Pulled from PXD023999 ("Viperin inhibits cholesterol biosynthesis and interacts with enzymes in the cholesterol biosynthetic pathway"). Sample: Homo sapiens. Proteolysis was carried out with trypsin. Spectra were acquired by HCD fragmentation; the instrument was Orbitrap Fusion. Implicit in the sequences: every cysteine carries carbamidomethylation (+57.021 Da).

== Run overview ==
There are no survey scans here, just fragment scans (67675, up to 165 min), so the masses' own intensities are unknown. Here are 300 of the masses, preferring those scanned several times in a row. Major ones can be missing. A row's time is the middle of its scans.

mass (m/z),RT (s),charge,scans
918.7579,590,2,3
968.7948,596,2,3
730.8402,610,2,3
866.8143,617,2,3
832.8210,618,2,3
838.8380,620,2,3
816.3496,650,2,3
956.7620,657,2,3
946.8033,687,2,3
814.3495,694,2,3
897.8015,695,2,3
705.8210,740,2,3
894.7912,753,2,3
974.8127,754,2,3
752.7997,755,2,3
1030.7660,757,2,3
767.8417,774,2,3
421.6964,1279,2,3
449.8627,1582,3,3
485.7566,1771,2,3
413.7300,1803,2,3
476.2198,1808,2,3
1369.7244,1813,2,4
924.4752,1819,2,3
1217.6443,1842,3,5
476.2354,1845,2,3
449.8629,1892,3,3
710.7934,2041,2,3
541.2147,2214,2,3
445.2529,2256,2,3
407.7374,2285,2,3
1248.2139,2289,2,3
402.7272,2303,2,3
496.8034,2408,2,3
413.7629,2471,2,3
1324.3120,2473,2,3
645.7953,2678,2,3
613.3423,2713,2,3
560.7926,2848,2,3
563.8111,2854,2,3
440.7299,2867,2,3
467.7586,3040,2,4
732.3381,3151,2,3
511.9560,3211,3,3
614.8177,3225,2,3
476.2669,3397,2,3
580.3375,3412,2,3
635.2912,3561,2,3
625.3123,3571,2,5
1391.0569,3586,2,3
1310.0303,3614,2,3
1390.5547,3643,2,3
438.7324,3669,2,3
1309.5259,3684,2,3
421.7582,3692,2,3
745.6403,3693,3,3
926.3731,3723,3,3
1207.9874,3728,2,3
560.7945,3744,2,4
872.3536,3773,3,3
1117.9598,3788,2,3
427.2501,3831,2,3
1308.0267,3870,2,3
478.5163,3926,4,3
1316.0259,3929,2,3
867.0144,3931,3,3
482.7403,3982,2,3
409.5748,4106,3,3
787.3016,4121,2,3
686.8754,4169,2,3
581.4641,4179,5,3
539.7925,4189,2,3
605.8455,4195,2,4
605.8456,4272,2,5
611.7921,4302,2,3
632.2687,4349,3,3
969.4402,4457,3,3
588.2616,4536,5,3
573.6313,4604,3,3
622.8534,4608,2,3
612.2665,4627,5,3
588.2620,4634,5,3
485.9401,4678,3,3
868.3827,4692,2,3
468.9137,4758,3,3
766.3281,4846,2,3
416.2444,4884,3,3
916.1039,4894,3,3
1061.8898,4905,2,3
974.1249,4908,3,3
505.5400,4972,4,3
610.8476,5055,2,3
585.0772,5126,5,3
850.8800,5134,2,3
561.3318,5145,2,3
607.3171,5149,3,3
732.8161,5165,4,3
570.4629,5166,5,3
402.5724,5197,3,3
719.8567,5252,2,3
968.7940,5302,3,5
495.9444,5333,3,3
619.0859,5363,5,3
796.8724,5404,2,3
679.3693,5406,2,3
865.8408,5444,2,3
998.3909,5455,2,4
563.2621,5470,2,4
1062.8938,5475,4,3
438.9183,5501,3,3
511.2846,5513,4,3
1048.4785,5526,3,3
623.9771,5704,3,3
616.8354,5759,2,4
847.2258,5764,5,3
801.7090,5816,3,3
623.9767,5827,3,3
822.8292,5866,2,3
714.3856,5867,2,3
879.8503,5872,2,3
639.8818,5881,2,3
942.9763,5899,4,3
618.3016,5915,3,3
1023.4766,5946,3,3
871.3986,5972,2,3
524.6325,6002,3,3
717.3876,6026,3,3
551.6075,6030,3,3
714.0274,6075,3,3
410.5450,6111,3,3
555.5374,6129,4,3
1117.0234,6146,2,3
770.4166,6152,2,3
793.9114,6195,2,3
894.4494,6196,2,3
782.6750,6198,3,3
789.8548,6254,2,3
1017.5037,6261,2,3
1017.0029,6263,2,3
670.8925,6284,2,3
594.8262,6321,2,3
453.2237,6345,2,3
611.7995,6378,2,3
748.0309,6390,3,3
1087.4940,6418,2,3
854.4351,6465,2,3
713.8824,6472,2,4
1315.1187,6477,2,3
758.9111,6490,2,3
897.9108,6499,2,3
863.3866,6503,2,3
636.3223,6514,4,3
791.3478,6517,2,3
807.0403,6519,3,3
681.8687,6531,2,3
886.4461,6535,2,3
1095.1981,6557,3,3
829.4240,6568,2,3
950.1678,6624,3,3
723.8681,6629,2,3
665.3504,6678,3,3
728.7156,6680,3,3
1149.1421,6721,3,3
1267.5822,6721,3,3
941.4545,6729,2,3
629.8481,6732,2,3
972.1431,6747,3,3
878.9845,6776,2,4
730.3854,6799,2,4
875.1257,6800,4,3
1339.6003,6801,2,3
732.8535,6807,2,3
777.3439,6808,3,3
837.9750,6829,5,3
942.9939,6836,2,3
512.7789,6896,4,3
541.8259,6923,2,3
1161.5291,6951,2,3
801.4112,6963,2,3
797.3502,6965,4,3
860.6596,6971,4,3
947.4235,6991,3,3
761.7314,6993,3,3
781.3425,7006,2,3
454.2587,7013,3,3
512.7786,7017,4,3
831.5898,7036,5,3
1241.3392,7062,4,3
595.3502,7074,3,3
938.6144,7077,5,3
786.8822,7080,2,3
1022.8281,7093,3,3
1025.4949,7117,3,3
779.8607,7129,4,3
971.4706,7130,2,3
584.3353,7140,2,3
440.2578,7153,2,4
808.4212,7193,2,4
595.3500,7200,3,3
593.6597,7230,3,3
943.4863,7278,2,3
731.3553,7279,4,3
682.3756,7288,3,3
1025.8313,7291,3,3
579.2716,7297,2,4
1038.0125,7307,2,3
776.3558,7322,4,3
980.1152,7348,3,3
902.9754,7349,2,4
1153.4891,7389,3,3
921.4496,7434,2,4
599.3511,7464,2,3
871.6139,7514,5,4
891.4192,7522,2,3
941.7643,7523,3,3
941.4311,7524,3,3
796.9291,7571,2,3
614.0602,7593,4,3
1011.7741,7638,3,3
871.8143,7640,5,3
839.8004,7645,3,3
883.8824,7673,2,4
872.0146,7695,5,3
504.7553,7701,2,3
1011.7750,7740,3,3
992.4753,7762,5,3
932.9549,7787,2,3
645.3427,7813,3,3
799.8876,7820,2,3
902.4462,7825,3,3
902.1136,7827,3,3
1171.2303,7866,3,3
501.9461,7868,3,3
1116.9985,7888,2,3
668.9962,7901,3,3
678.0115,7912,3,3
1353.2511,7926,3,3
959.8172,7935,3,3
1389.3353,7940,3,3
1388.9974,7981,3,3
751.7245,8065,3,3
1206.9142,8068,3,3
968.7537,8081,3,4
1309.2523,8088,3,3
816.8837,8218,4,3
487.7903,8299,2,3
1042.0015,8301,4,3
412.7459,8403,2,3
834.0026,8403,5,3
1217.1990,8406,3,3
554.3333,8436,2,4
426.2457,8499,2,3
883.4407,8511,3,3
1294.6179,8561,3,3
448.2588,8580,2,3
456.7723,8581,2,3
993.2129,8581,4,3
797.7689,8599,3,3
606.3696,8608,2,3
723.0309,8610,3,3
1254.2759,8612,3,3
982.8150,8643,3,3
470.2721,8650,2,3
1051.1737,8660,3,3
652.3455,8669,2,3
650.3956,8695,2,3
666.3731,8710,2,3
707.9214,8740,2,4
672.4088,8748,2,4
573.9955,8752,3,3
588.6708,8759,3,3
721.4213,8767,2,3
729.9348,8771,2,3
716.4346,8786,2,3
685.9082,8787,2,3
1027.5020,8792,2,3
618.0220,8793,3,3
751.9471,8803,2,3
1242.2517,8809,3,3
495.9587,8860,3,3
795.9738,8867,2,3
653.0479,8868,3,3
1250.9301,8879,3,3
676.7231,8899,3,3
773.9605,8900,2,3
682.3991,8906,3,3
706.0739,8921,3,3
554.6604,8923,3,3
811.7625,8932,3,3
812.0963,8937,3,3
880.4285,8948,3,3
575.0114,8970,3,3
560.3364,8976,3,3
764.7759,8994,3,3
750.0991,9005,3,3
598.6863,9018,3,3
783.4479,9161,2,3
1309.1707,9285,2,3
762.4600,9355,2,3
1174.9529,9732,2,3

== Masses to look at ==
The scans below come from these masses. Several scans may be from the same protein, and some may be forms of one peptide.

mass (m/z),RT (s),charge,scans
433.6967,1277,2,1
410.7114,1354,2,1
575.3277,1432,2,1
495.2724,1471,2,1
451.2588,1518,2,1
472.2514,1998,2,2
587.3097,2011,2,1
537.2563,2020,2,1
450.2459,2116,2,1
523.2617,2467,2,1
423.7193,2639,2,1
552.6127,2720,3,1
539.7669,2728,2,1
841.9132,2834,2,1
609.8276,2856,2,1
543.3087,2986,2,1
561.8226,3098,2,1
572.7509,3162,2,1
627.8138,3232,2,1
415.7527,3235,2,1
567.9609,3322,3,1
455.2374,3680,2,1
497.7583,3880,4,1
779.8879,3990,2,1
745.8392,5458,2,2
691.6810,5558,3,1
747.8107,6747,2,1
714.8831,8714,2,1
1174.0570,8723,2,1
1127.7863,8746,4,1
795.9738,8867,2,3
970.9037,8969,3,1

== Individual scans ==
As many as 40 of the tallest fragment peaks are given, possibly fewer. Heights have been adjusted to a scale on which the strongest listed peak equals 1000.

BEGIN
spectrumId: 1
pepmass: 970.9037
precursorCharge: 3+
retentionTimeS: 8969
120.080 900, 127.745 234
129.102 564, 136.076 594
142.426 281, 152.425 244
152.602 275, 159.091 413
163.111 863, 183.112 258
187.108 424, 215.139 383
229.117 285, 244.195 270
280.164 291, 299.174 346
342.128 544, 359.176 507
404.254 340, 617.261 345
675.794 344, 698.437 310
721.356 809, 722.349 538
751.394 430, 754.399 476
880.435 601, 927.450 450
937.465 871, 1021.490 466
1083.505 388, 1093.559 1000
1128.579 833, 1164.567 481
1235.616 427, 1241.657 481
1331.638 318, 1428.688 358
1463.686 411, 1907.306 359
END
Match: no reliable match

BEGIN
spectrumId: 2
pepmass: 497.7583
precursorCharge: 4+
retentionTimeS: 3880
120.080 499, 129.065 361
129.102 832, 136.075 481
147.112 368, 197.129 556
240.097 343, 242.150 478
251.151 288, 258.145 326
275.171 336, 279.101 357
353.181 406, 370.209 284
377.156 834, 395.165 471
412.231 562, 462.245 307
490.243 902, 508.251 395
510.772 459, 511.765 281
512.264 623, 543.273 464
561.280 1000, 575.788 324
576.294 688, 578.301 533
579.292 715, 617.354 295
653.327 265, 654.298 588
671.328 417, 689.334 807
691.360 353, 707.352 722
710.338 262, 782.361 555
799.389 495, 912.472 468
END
Match: EQHLAQLQQLQQMHQK 99%
From: YLP motif-containing protein 1 (YLPM1, P49750)
Identified fragments: y1-H2O = 129.102, y1 = 147.112, b2-H2O = 240.097, internal-QL = 242.150, internal-HL = 251.151, y2-NH3 = 258.145, y2 = 275.171, internal-QLQ = 370.209, b3-H2O = 377.156, b3 = 395.165, y3 = 412.231, b4-H2O = 490.243, b4 = 508.251, y4 = 543.273, b5-H2O = 561.280, b5 = 579.292, y5-NH3 = 654.298, y5 = 671.328, b6-H2O = 689.334, b6 = 707.352, y6-NH3 = 782.361, y6 = 799.389, y7 = 912.472

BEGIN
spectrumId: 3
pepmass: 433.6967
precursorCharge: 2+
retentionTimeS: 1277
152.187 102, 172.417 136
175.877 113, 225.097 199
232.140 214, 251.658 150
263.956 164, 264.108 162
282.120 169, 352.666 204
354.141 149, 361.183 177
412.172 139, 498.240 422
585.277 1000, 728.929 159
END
Match: SGHSHEGR 99%
From: Nipped-B-like protein (NIPBL, Q6KC79)
Identified fragments: internal-HS = 225.097, y2 = 232.140, b3-H2O = 264.108, b3 = 282.120, y6-H2O 2+ = 352.666, internal-SHE = 354.141, y3 = 361.183, y4 = 498.240, y5 = 585.277

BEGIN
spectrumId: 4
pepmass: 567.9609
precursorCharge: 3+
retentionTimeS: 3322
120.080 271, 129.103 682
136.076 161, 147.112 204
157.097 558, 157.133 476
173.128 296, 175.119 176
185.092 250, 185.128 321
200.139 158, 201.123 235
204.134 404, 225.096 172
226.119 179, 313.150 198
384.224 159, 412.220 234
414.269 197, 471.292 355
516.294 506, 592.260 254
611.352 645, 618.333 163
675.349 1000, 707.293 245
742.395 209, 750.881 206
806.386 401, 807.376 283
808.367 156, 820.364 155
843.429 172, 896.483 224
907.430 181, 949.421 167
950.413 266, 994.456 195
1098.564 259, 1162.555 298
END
Match: SPQVKPASTMGM[Oxidation]GPLGK 99%
From: Treacle protein (TCOF1, Q13428)
Identified fragments: y1-H2O = 129.103, y1 = 147.112, a2 = 157.097, b2 = 185.092, y2 = 204.134, internal-PQ = 226.119, b3 = 313.150, a4 = 384.224, b4 = 412.220, y4 = 414.269, y5 = 471.292, y7-CH4SO = 611.352, y6 = 618.333, y7 = 675.349, y8-CH4SO = 742.395, y15-NH3 2+ = 750.881, y8 = 806.386, b9 = 896.483, y9 = 907.430, y10 = 994.456, y12-CH4SO = 1098.564, y12 = 1162.555

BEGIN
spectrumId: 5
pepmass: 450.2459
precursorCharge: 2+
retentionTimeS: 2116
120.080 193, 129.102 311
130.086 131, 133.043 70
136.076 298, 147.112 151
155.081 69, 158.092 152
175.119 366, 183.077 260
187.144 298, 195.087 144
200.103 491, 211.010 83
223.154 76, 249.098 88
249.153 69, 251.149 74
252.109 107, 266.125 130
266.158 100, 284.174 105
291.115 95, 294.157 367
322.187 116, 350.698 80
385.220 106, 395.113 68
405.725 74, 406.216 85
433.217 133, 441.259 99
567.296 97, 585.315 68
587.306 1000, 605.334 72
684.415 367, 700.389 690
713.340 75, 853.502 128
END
Match: AQIHQFR 90%
From: Cullin-4B (CUL4B, Q13620)
Identified fragments: imm F = 120.080, y1-NH3 = 158.092, y1 = 175.119, b2-NH3 = 183.077, b2 = 200.103, internal-IH-CO = 223.154, internal-IH = 251.149, internal-HQ = 266.125, y4 2+ = 294.157, y2 = 322.187, y5 2+ = 350.698, y6-NH3 2+ = 406.216, b4-NH3 = 433.217, y4 = 587.306, y5 = 700.389

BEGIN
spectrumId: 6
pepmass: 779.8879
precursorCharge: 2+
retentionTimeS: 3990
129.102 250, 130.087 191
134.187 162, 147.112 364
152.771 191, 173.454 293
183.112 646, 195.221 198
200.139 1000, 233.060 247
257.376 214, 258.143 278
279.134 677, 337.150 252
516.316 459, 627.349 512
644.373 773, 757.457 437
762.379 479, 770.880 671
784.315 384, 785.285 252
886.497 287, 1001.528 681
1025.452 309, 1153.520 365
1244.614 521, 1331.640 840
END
Match: QVSGGEDEIQQLQK 99%
From: Nipped-B-like protein (NIPBL, Q6KC79)
Identified fragments: y1-H2O = 129.102, y1-NH3 = 130.087, y1 = 147.112, a2 = 200.139, y2-NH3 = 258.143, y4 = 516.316, y5-NH3 = 627.349, y5 = 644.373, y6 = 757.457, precursor-H2O 2+ = 770.880, b8-H2O = 784.315, b8-NH3 = 785.285, y7 = 886.497, y8 = 1001.528, b10-H2O = 1025.452, b11-H2O = 1153.520, y11 = 1244.614, y12 = 1331.640

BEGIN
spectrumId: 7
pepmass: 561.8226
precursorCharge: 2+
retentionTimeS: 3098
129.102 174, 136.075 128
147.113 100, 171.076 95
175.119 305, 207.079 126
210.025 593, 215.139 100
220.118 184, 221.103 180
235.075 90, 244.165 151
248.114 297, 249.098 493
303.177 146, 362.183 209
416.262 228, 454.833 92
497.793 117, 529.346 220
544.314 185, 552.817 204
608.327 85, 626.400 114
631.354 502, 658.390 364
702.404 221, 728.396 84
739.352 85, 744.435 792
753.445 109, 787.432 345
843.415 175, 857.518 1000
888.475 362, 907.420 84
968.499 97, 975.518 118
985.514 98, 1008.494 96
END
Match: QHLLSLQQR 99%
From: YLP motif-containing protein 1 (YLPM1, P49750)
Identified fragments: y1 = 175.119, b2-H2O = 248.114, b2-NH3 = 249.098, y2 = 303.177, b3-NH3 = 362.183, y8 2+ = 497.793, y4 = 544.314, precursor-H2O 2+ = 552.817, y5 = 631.354, y6 = 744.435, y7 = 857.518

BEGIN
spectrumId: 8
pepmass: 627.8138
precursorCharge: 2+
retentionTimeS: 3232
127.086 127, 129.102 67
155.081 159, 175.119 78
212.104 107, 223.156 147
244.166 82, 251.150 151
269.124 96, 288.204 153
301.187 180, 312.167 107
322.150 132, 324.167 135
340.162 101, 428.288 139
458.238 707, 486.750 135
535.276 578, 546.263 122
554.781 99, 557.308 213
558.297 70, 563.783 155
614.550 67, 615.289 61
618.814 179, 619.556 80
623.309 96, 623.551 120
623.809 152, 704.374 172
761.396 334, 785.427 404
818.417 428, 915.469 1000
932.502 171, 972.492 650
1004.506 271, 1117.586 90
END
Match: AGGPGPGGFGAQGPK 99%
From: Heat shock 70 kDa protein 1A (HSPA1A, P0DMV8)
Identified fragments: internal-GP-CO = 127.086, y1-H2O = 129.102, internal-GP = 155.081, internal-GGP = 212.104, y2 = 244.166, internal-GGPG = 269.124, y3 = 301.187, a5 = 312.167, b5-H2O = 322.150, b5 = 340.162, y10 2+ = 458.238, y11 2+ = 486.750, y12 2+ = 535.276, y6 = 557.308, y13 2+ = 563.783, precursor-H2O 2+ = 618.814, y7 = 704.374, y8 = 761.396, y9 = 818.417, y10 = 915.469, y11 = 972.492

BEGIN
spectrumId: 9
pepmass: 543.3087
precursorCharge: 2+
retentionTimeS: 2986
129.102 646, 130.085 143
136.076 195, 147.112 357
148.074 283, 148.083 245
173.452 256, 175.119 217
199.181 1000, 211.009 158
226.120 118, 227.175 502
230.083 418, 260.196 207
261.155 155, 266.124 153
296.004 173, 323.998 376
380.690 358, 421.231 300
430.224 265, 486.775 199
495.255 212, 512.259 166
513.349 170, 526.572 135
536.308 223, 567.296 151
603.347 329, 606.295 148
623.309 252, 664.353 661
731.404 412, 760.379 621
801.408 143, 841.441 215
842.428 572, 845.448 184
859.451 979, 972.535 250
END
Match: LLVHQFSNK 99%
From: Nipped-B-like protein (NIPBL, Q6KC79)
Identified fragments: y1-H2O = 129.102, y1-NH3 = 130.085, y1 = 147.112, a2 = 199.181, b2 = 227.175, y2 = 261.155, internal-HQ = 266.124, y6 2+ = 380.690, y7 2+ = 430.224, y8 2+ = 486.775, y4 = 495.255, internal-VHQF = 512.259, y5-NH3 = 606.295, y5 = 623.309, y6 = 760.379, y7-H2O = 841.441, y7-NH3 = 842.428, y7 = 859.451, y8 = 972.535

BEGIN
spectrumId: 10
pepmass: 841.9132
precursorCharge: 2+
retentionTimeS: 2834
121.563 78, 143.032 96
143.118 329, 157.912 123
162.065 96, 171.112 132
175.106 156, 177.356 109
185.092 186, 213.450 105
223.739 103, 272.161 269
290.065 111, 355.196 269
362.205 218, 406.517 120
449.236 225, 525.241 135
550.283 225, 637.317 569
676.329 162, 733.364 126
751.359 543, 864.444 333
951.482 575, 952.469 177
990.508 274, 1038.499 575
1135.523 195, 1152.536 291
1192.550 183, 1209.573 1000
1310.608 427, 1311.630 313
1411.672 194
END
Match: GLTTTGNSSLNSTSNTK 99%
From: Zinc finger RNA-binding protein (ZFR, Q96KR1)
Identified fragments: a2 = 143.118, b2 = 171.112, b3 = 272.161, b4-H2O = 355.196, y3 = 362.205, y4 = 449.236, y5 = 550.283, y6 = 637.317, y7 = 751.359, y8 = 864.444, y9 = 951.482, y10 = 1038.499, y11-NH3 = 1135.523, y11 = 1152.536, y12-NH3 = 1192.550, y12 = 1209.573, y13 = 1310.608, y14 = 1411.672

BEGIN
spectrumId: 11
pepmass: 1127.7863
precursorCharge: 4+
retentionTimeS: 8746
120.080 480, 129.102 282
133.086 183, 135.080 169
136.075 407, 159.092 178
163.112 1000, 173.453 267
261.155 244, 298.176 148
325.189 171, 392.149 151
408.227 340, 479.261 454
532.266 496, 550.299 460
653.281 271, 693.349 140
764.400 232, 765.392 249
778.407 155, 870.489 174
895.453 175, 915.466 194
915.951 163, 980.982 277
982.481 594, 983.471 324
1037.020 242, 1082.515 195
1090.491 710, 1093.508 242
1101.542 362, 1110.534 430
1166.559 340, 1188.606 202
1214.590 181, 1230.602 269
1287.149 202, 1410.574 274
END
Match: KLQIQCVVEDDKVGTDMLEEQ[Deamidated]ITAFEDYVQSMDVAAFNK 30% / KLQ[Deamidated]IQCVVEDDKVGTDMLEEQITAFEDYVQSMDVAAFNK 5% / KLQIQ[Deamidated]CVVEDDKVGTDMLEEQITAFEDYVQSMDVAAFNK 5% / KLQIQCVVEDDKVGTDMLEEQITAFEDYVQSMDVAAFNK with an M+1 precursor 5%
From: Elongation factor 1-beta (EEF1B2, P24534), if the peptide is right
Identified fragments (first sequence): imm F = 120.080, y1-H2O = 129.102, imm Y = 136.075, y2 = 261.155, y6 2+ = 325.189, internal-FED = 392.149, y3 = 408.227, y4 = 479.261, y5 = 550.299, y7 = 764.400, b13 2+ = 778.407, b7 = 870.489, y9 = 982.481, b18 2+ = 1037.020, y10-NH3 = 1093.508, b19 2+ = 1101.542, y10 = 1110.534, b21 2+ = 1230.602, b22 2+ = 1287.149

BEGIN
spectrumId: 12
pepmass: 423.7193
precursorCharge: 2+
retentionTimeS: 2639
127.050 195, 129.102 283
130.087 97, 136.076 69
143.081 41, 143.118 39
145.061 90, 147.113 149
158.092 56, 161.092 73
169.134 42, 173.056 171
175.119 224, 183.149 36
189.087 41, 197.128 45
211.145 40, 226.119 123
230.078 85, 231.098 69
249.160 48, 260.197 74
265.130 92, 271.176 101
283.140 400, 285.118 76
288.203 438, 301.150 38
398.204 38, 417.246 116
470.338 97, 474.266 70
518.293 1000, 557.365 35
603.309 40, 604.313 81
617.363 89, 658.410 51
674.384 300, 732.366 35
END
Match: GDGVTEIR 99%
From: Trafficking protein particle complex subunit 3 (TRAPPC3, O43617)
Identified fragments: a2 = 145.061, y1-NH3 = 158.092, b2 = 173.056, y1 = 175.119, b3 = 230.078, internal-TE = 231.098, y2-NH3 = 271.176, y2 = 288.203, y3 = 417.246, y4 = 518.293, y5 = 617.363, y6 = 674.384

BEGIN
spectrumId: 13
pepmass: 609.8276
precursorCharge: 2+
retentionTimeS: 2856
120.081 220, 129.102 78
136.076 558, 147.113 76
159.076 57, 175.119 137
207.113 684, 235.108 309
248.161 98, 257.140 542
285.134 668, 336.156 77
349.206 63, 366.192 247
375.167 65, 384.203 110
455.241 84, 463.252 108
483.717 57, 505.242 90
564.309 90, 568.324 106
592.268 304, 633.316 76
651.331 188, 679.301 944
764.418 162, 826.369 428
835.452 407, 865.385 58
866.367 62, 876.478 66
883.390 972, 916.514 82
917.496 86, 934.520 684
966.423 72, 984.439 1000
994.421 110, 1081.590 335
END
Match: HFVALSTNTTK 99%
From: Glucose-6-phosphate isomerase (GPI, P06744)
Identified fragments: imm F = 120.081, y1-H2O = 129.102, y1 = 147.113, y2 = 248.161, a2 = 257.140, b2 = 285.134, y3 = 349.206, b3-H2O = 366.192, b3 = 384.203, b4 = 455.241, y4 = 463.252, b5 = 568.324, y6-H2O = 633.316, y6 = 651.331, y7 = 764.418, y8 = 835.452, y9-H2O = 916.514, y9-NH3 = 917.496, y9 = 934.520, y10 = 1081.590
Likely interfering peptide: AYTGFSSNSER, charge 2, m/z 609.77; its peaks: y1 = 175.119, b2 = 235.108, b3 = 336.156, y5 = 592.268, y6 = 679.301, y7 = 826.369, y8 = 883.390, y9 = 984.439

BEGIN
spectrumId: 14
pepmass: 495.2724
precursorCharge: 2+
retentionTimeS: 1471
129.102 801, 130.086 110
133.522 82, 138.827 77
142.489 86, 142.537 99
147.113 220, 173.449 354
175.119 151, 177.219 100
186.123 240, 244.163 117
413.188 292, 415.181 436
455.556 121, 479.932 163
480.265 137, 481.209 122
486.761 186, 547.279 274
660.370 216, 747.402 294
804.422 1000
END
Match: GKGSLGSQGAK 99%
From: Treacle protein (TCOF1, Q13428)
Identified fragments: y1-H2O = 129.102, y1-NH3 = 130.086, y1 = 147.113, b2 = 186.123, precursor-NH3 2+ = 486.761, y6 = 547.279, y7 = 660.370, y8 = 747.402, y9 = 804.422

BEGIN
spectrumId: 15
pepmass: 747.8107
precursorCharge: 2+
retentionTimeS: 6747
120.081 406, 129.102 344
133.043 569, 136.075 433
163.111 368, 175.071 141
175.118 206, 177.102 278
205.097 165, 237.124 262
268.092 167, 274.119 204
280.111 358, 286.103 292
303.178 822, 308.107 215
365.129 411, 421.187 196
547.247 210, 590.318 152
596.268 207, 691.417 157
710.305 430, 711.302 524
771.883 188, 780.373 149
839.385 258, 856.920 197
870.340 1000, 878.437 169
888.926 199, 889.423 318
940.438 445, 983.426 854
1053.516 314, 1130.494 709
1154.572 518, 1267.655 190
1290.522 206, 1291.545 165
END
Match: GFCFLCYEDQR 99%
From: RNA-binding motif protein, X-linked 2 (RBMX2, Q9Y388)
Identified fragments: imm F = 120.081, imm C(cam) = 133.043, imm Y = 136.075, y1 = 175.118, a2 = 177.102, b2 = 205.097, internal-FC-CO = 280.111, y2 = 303.178, internal-FC = 308.107, b3 = 365.129, internal-CFL = 421.187, y4 = 547.247, y5 = 710.305, y6 = 870.340, y7 = 983.426, y8 = 1130.494, y9 = 1290.522

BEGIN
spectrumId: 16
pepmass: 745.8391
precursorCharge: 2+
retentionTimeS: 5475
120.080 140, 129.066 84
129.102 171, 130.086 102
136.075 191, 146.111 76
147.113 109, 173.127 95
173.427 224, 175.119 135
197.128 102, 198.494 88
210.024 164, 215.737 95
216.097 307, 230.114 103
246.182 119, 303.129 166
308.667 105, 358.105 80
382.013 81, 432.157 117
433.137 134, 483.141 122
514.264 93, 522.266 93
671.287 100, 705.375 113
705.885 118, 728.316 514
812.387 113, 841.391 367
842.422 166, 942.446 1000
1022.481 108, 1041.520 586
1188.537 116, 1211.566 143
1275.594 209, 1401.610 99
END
Match: unknown

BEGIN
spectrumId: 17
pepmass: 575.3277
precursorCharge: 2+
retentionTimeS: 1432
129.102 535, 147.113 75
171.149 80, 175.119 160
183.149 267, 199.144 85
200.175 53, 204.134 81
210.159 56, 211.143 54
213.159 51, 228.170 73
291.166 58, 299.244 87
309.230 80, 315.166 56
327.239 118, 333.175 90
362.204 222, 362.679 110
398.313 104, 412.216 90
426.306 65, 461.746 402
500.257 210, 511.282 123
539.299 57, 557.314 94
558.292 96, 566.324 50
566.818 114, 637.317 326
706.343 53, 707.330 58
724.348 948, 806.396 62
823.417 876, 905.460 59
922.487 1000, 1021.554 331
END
Match: KVVVSHSTHR 99%
From: Eukaryotic translation initiation factor 3 subunit M (EIF3M, Q7L2H7)
Identified fragments: internal-VV-CO = 171.149, y1 = 175.119, internal-VV = 199.144, a2 = 200.175, b2-H2O = 210.159, b2-NH3 = 211.143, b2 = 228.170, a3 = 299.244, b3-H2O = 309.230, b3 = 327.239, y6 2+ = 362.679, a4 = 398.313, y7 2+ = 412.216, b4 = 426.306, y8 2+ = 461.746, y4 = 500.257, y9 2+ = 511.282, precursor-H2O 2+ = 566.324, precursor-NH3 2+ = 566.818, y5 = 637.317, y6-H2O = 706.343, y6 = 724.348, y7-NH3 = 806.396, y7 = 823.417, y8-NH3 = 905.460, y8 = 922.487, y9 = 1021.554

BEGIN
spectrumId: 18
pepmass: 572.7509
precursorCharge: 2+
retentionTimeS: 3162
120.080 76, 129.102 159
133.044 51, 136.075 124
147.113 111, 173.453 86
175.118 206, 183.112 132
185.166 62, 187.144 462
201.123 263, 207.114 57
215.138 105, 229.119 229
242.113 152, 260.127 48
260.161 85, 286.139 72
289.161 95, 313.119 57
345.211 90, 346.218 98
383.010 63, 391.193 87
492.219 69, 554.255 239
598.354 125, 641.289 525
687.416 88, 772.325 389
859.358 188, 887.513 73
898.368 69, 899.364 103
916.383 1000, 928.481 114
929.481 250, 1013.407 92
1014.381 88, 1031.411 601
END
Match: LDGSMSYSER 99%
From: Lymphoid-specific helicase (HELLS, Q9NRZ9)
Identified fragments: imm Y = 136.075, y1 = 175.118, a2 = 201.123, b2 = 229.119, b3 = 286.139, y3 = 391.193, y4 = 554.255, y5 = 641.289, y6 = 772.325, y7 = 859.358, y8-H2O = 898.368, y8-NH3 = 899.364, y8 = 916.383, y9-H2O = 1013.407, y9-NH3 = 1014.381, y9 = 1031.411

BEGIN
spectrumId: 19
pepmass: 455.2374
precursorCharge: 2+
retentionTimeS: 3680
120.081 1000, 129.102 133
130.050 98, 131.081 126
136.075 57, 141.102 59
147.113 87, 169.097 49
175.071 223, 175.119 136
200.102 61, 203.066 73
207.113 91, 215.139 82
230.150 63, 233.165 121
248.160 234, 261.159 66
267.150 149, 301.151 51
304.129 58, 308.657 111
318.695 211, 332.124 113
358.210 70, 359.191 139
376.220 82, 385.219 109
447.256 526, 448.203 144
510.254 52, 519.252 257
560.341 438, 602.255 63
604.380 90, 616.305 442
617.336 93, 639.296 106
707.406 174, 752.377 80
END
Match: DSFLAQTK 99%
From: Telomere-associated protein RIF1 (RIF1, Q5UIP0)
Identified fragments: imm F = 120.081, y1-H2O = 129.102, y1 = 147.113, a2 = 175.071, internal-AQ = 200.102, b2 = 203.066, y2-H2O = 230.150, internal-FL-CO = 233.165, y2 = 248.160, internal-FL = 261.159, internal-AQT = 301.151, b3-H2O = 332.124, y3-H2O = 358.210, y3-NH3 = 359.191, y3 = 376.220, y4 = 447.256, y5 = 560.341, y6 = 707.406

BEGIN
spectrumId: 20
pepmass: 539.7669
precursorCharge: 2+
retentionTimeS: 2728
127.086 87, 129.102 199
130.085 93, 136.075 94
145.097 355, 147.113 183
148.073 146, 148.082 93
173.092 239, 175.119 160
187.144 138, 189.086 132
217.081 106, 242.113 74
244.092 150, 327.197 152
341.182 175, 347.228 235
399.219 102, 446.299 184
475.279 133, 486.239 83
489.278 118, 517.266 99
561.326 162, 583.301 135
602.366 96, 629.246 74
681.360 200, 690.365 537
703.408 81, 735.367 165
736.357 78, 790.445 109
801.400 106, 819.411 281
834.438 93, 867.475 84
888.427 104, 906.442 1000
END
Match: ATSEEDVSIK 99%
From: Telomere-associated protein RIF1 (RIF1, Q5UIP0)
Identified fragments: y1-H2O = 129.102, y1-NH3 = 130.085, a2 = 145.097, y1 = 147.113, b2 = 173.092, internal-TS = 189.086, internal-SE = 217.081, b3-H2O = 242.113, y3 = 347.228, y4 = 446.299, y5 = 561.326, y6 = 690.365, y7-H2O = 801.400, y7 = 819.411, y8-H2O = 888.427, y8 = 906.442

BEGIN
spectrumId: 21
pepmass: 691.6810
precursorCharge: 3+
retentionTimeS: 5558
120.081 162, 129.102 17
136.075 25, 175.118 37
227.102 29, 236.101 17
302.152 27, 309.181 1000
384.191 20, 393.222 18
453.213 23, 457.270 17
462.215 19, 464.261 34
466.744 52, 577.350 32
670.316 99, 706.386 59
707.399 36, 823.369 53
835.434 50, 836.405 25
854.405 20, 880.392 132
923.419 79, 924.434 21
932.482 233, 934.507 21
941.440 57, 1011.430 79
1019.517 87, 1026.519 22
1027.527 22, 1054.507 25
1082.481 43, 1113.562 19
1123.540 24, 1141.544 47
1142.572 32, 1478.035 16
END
Match: TRPEGEPSSLSPEELAFAR 99%
From: DNA replication complex GINS protein SLD5 (GINS4, Q9BRT9)
Identified fragments: imm F = 120.081, y1 = 175.118, internal-PE = 227.102, b7 2+ = 384.191, y3 = 393.222, b9-H2O 2+ = 462.215, y4 = 464.261, y8 2+ = 466.744, y5 = 577.350, b6 = 670.316, y6 = 706.386, y7 = 835.434, b8 = 854.405, b9-H2O = 923.419, y8 = 932.482, b9 = 941.440, y9 = 1019.517, a10 = 1026.519, a10 M+1 = 1027.527, b10 = 1054.507, b11-H2O = 1123.540, b11 = 1141.544

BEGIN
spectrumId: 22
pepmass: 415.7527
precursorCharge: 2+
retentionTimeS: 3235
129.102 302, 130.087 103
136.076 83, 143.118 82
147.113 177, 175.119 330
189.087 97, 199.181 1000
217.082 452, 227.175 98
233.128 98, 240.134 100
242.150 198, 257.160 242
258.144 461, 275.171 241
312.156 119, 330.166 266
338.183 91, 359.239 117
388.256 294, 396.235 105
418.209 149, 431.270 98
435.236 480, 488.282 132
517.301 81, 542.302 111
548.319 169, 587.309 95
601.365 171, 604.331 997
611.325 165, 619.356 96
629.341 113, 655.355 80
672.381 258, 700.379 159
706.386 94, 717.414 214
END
Match: LISELQK 99%
From: Telomere-associated protein RIF1 (RIF1, Q5UIP0)
Identified fragments: y1-H2O = 129.102, y1-NH3 = 130.087, y1 = 147.113, internal-SE-CO = 189.087, a2 = 199.181, internal-SE = 217.082, b2 = 227.175, internal-LQ = 242.150, y2-H2O = 257.160, y2-NH3 = 258.144, y2 = 275.171, internal-ISE-H2O = 312.156, internal-ISE = 330.166, y3 = 388.256, y4 = 517.301, y5-NH3 = 587.309, y5 = 604.331, y6 = 717.414

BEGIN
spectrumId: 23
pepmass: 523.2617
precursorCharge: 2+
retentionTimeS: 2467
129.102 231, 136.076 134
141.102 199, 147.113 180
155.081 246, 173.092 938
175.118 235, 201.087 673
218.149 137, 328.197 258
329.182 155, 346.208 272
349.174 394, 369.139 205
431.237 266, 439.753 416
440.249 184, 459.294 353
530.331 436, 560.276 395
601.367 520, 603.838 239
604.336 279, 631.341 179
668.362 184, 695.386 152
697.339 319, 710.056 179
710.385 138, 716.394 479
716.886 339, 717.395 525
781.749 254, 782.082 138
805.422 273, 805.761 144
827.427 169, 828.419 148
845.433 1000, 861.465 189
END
Match: AEEDAALQAK 99%
From: Treacle protein (TCOF1, Q13428)
Identified fragments: y1-H2O = 129.102, y1 = 147.113, a2 = 173.092, b2 = 201.087, y2 = 218.149, y3-H2O = 328.197, y3-NH3 = 329.182, y3 = 346.208, y4 = 459.294, y5 = 530.331, y6 = 601.367, y7 = 716.394, y8-H2O = 827.427, y8 = 845.433

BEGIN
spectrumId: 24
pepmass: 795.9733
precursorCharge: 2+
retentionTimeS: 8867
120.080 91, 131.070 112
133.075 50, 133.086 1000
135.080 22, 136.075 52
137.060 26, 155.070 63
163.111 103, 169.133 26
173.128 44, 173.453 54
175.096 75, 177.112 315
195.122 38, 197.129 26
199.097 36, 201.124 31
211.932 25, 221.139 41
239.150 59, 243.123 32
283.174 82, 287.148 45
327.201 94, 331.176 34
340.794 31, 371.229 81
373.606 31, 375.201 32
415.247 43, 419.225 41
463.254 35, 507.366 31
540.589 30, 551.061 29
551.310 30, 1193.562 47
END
Match: no peptide assigned

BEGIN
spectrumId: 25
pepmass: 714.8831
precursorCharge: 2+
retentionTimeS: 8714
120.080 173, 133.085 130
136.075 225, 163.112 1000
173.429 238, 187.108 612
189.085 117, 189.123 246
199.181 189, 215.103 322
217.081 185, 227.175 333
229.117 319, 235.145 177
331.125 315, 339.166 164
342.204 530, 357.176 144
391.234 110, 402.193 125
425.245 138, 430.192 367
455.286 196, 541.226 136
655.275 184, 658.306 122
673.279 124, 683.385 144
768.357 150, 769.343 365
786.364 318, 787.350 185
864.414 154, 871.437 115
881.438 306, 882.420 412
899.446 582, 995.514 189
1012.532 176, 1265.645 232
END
Match: SENVQDLLLLDVA 99%
From: Heat shock 70 kDa protein 1A (HSPA1A, P0DMV8)
Identified fragments: internal-DV-CO = 187.108, a2 = 189.085, y2 = 189.123, internal-LL-CO = 199.181, internal-DV = 215.103, b2 = 217.081, internal-LL = 227.175, internal-DL = 229.117, b3 = 331.125, internal-DLL = 342.204, internal-QDL = 357.176, b4 = 430.192, internal-DLLL = 455.286, b5-NH3 = 541.226, b6 = 673.279, b7-H2O = 768.357, b7-NH3 = 769.343, b7 = 786.364, b8-H2O = 881.438, b8-NH3 = 882.420, b8 = 899.446, b9 = 1012.532

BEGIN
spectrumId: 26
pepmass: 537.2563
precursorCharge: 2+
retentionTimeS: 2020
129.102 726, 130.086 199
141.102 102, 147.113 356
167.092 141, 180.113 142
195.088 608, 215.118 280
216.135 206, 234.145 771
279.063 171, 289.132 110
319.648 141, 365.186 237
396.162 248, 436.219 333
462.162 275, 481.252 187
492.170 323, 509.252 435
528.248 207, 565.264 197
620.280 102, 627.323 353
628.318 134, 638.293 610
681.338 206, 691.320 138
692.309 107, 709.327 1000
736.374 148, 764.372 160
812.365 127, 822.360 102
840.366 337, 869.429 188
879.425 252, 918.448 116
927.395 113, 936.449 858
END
Match: HGSNIEAMSK 99%
From: Acetyl-CoA acetyltransferase, cytosolic (ACAT2, Q9BWD1)
Identified fragments: y1-H2O = 129.102, y1-NH3 = 130.086, y1 = 147.113, a2 = 167.092, b2 = 195.088, y2-H2O = 216.135, y2 = 234.145, b6 2+ = 319.648, y3 = 365.186, b4 = 396.162, y4 = 436.219, a5 = 481.252, b5 = 509.252, precursor-H2O 2+ = 528.248, y5 = 565.264, b6-H2O = 620.280, b6 = 638.293, b7-H2O = 691.320, b7 = 709.327, b8-H2O = 822.360, b8 = 840.366, y8 = 879.425, b9 = 927.395, y9 = 936.449

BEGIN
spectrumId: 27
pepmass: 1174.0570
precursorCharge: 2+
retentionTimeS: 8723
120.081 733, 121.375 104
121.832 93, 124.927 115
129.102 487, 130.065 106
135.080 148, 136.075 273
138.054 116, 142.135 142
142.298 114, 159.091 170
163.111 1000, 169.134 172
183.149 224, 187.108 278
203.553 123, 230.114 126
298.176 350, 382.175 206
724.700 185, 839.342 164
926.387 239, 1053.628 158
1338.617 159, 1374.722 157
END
Match: unidentified

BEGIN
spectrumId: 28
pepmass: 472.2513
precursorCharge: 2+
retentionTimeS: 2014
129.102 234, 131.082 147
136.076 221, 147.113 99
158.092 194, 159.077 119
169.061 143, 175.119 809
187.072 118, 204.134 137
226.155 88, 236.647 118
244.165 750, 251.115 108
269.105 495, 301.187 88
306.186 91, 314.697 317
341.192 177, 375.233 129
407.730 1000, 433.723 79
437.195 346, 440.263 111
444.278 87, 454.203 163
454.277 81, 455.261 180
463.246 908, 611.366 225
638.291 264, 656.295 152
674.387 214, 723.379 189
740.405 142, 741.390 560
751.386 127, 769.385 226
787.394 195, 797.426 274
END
Match: EGERPSLR 99%
From: Eukaryotic translation initiation factor 3 subunit M (EIF3M, Q7L2H7)
Identified fragments: y1-NH3 = 158.092, a2 = 159.077, b2-H2O = 169.061, y1 = 175.119, b2 = 187.072, y4 2+ = 236.647, y5-NH3 2+ = 306.186, y5 2+ = 314.697, internal-RPS = 341.192, y3 = 375.233, y7 2+ = 407.730, b4-H2O = 454.203, y4-H2O = 454.277, y4-NH3 = 455.261, precursor-H2O 2+ = 463.246, y5-NH3 = 611.366, b6-H2O = 638.291, b6 = 656.295, y6-NH3 = 740.405, a7 = 741.390, b7 = 769.385, y7-NH3 = 797.426

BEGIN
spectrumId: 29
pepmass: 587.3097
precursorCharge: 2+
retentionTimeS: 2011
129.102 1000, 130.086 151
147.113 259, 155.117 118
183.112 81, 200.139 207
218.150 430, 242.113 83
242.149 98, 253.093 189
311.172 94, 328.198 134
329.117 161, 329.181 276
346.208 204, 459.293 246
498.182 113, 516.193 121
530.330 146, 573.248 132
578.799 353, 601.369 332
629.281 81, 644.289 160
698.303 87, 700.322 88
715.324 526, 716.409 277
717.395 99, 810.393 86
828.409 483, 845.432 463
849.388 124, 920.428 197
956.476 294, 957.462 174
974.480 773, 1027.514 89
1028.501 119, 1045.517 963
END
Against scan 23, this peptide measures about 128.10 Da heavier. Shared peaks include that scan's y1, y2, y3, y4, y5, y6 and y8. Shifted by that mass: scan 23's b2 to 329.181 (b3 here).
Match: KAEEDAALQAK 99%
From: Treacle protein (TCOF1, Q13428)
Identified fragments: y1-H2O = 129.102, y1-NH3 = 130.086, y1 = 147.113, b2-NH3 = 183.112, b2 = 200.139, y2 = 218.150, internal-LQ = 242.149, b3-H2O = 311.172, y3-H2O = 328.198, b3 = 329.181, y3 = 346.208, y4 = 459.293, y5 = 530.330, b5 = 573.248, precursor-NH3 2+ = 578.799, y6 = 601.369, b6 = 644.289, b7-NH3 = 698.303, b7 = 715.324, b8-H2O = 810.393, b8 = 828.409, y8 = 845.432, b9 = 956.476, y9 = 974.480, b10 = 1027.514, y10 = 1045.517

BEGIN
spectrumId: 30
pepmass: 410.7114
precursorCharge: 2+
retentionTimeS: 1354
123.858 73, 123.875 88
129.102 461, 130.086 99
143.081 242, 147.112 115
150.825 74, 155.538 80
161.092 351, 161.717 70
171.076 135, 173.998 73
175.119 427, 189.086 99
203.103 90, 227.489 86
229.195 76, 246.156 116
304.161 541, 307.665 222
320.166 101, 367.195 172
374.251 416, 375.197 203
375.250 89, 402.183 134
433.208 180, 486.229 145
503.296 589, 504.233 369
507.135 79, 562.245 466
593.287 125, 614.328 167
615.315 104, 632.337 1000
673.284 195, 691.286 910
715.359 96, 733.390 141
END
Match: STEEARK 98%
From: Glucose-6-phosphate isomerase (GPI, P06744)
Identified fragments: y1-H2O = 129.102, y1-NH3 = 130.086, y1 = 147.112, a2 = 161.092, b2-H2O = 171.076, b2 = 189.086, y5-H2O 2+ = 307.665, y6 2+ = 367.195, y3 = 374.251, internal-EEAR = 486.229, y4 = 503.296, y5-H2O = 614.328, y5-NH3 = 615.315, y5 = 632.337, y6 = 733.390

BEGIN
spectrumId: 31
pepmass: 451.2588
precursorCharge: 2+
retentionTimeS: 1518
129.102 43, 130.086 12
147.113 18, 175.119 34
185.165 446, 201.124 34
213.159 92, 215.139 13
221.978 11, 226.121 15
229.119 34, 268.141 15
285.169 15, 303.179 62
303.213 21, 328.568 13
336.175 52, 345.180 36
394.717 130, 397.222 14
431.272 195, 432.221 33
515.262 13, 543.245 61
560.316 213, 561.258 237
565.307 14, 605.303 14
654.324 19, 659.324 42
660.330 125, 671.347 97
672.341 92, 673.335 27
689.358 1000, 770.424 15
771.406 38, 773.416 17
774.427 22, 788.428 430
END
Match: IVEEQRK 90%
Identified fragments: y1-H2O = 129.102, y1-NH3 = 130.086, y1 = 147.113, a2 = 185.165, internal-VE-CO = 201.124, b2 = 213.159, internal-VE = 229.119, internal-QR = 285.169, y2 = 303.213, y5-H2O 2+ = 336.175, y5 2+ = 345.180, y6 2+ = 394.717, y3 = 431.272, y4 = 560.316, y5-H2O = 671.347, y5 = 689.358, y6-H2O = 770.424, y6-NH3 = 771.406, y6 = 788.428

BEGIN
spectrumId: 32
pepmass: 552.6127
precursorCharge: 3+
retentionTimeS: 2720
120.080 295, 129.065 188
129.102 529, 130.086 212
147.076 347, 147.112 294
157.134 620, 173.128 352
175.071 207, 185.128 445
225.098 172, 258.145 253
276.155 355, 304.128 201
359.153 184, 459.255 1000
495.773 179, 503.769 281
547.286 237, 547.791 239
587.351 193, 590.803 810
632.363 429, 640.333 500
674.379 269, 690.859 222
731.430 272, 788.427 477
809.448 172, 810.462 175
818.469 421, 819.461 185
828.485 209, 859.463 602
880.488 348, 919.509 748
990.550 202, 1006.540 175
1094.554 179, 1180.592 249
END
Match: SSTTVSSFANSKPGSAK 99%
From: Cullin-4B (CUL4B, Q13620)
Identified fragments: imm F = 120.080, y1-H2O = 129.102, y1-NH3 = 130.086, a2 = 147.076, y1 = 147.112, b2 = 175.071, b4-H2O = 359.153, y5 = 459.255, y10 2+ = 503.769, y11 2+ = 547.286, y11 2+ M+1 = 547.791, y6 = 587.351, y12 2+ = 590.803, y13 2+ = 640.333, y7 = 674.379, y14 2+ = 690.859, y8 = 788.427, y9 = 859.463, y10 = 1006.540, y12 = 1180.592
Likely interfering peptide: LATSVLKDEK, charge 2, m/z 552.32; its peaks: b2 = 185.128, y2 = 276.155, y5 = 632.363, y6 = 731.430, b8 = 828.485, y8 = 919.509, y9 = 990.550

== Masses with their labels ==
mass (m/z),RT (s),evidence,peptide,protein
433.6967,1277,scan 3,SGHSHEGR,NIPBL
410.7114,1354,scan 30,STEEARK,GPI
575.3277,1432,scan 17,KVVVSHSTHR,EIF3M
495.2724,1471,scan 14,GKGSLGSQGAK,TCOF1
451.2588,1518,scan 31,IVEEQRK,-
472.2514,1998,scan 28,EGERPSLR,EIF3M
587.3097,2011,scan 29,KAEEDAALQAK,TCOF1
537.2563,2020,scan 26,HGSNIEAMSK,ACAT2
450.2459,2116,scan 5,AQIHQFR,CUL4B
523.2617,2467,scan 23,AEEDAALQAK,TCOF1
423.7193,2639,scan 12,GDGVTEIR,TRAPPC3
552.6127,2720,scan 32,SSTTVSSFANSKPGSAK,CUL4B
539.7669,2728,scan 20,ATSEEDVSIK,RIF1
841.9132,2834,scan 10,GLTTTGNSSLNSTSNTK,ZFR
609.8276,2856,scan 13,HFVALSTNTTK,GPI
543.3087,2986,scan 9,LLVHQFSNK,NIPBL
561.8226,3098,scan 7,QHLLSLQQR,YLPM1
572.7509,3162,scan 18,LDGSMSYSER,HELLS
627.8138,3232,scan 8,AGGPGPGGFGAQGPK,HSPA1A
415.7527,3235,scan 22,LISELQK,RIF1
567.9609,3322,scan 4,SPQVKPASTMGM[Oxidation]GPLGK,TCOF1
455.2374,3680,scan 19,DSFLAQTK,RIF1
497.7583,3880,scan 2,EQHLAQLQQLQQMHQK,YLPM1
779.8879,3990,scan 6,QVSGGEDEIQQLQK,NIPBL
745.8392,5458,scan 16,no label,-
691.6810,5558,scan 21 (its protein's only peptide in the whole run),TRPEGEPSSLSPEELAFAR,GINS4 (rests on one peptide)
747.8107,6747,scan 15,GFCFLCYEDQR,RBMX2
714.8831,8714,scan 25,SENVQDLLLLDVA,HSPA1A
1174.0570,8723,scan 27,no label,-
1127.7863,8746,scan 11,KLQIQCVVEDDKVGTDMLEEQ[Deamidated]ITAFEDYVQSMDVAAFNK (only a guess),"EEF1B2, if the peptide is right"
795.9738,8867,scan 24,"likely an ethoxylated polymer, in a series with steps of C2H4O",-
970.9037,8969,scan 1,no label,-

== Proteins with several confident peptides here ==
- Scans 2 and 7: 2 peptides of YLP motif-containing protein 1 (YLPM1, P49750). These scans cover residues 55-70 and 300-308 of its 2146 residues.
- Scans 3, 6 and 9: 3 peptides of Nipped-B-like protein (NIPBL, Q6KC79). These scans cover residues 1131-1138, 1591-1599 and 1640-1653 of its 2804 residues.
- Scans 4, 14, 23 and 29: 4 peptides of Treacle protein (TCOF1, Q13428). These scans cover residues 64-74, 503-519 and 1404-1414 of its 1488 residues.
- Scans 5 and 32: 2 peptides of Cullin-4B (CUL4B, Q13620). These scans cover residues 179-195 and 270-276 of its 913 residues.
- Scans 8 and 25: 2 peptides of Heat shock 70 kDa protein 1A (HSPA1A, P0DMV8). These scans cover residues 385-397 and 614-628 of its 641 residues.
- Scans 13 and 30: 2 peptides of Glucose-6-phosphate isomerase (GPI, P06744). These scans cover residues 242-252 and 441-447 of its 558 residues.
- Scans 17 and 28: 2 peptides of Eukaryotic translation initiation factor 3 subunit M (EIF3M, Q7L2H7). These scans cover residues 95-102 and 331-340 of its 374 residues.
- Scans 19, 20 and 22: 3 peptides of Telomere-associated protein RIF1 (RIF1, Q5UIP0). These scans cover residues 233-239, 1007-1014 and 1606-1615 of its 2472 residues.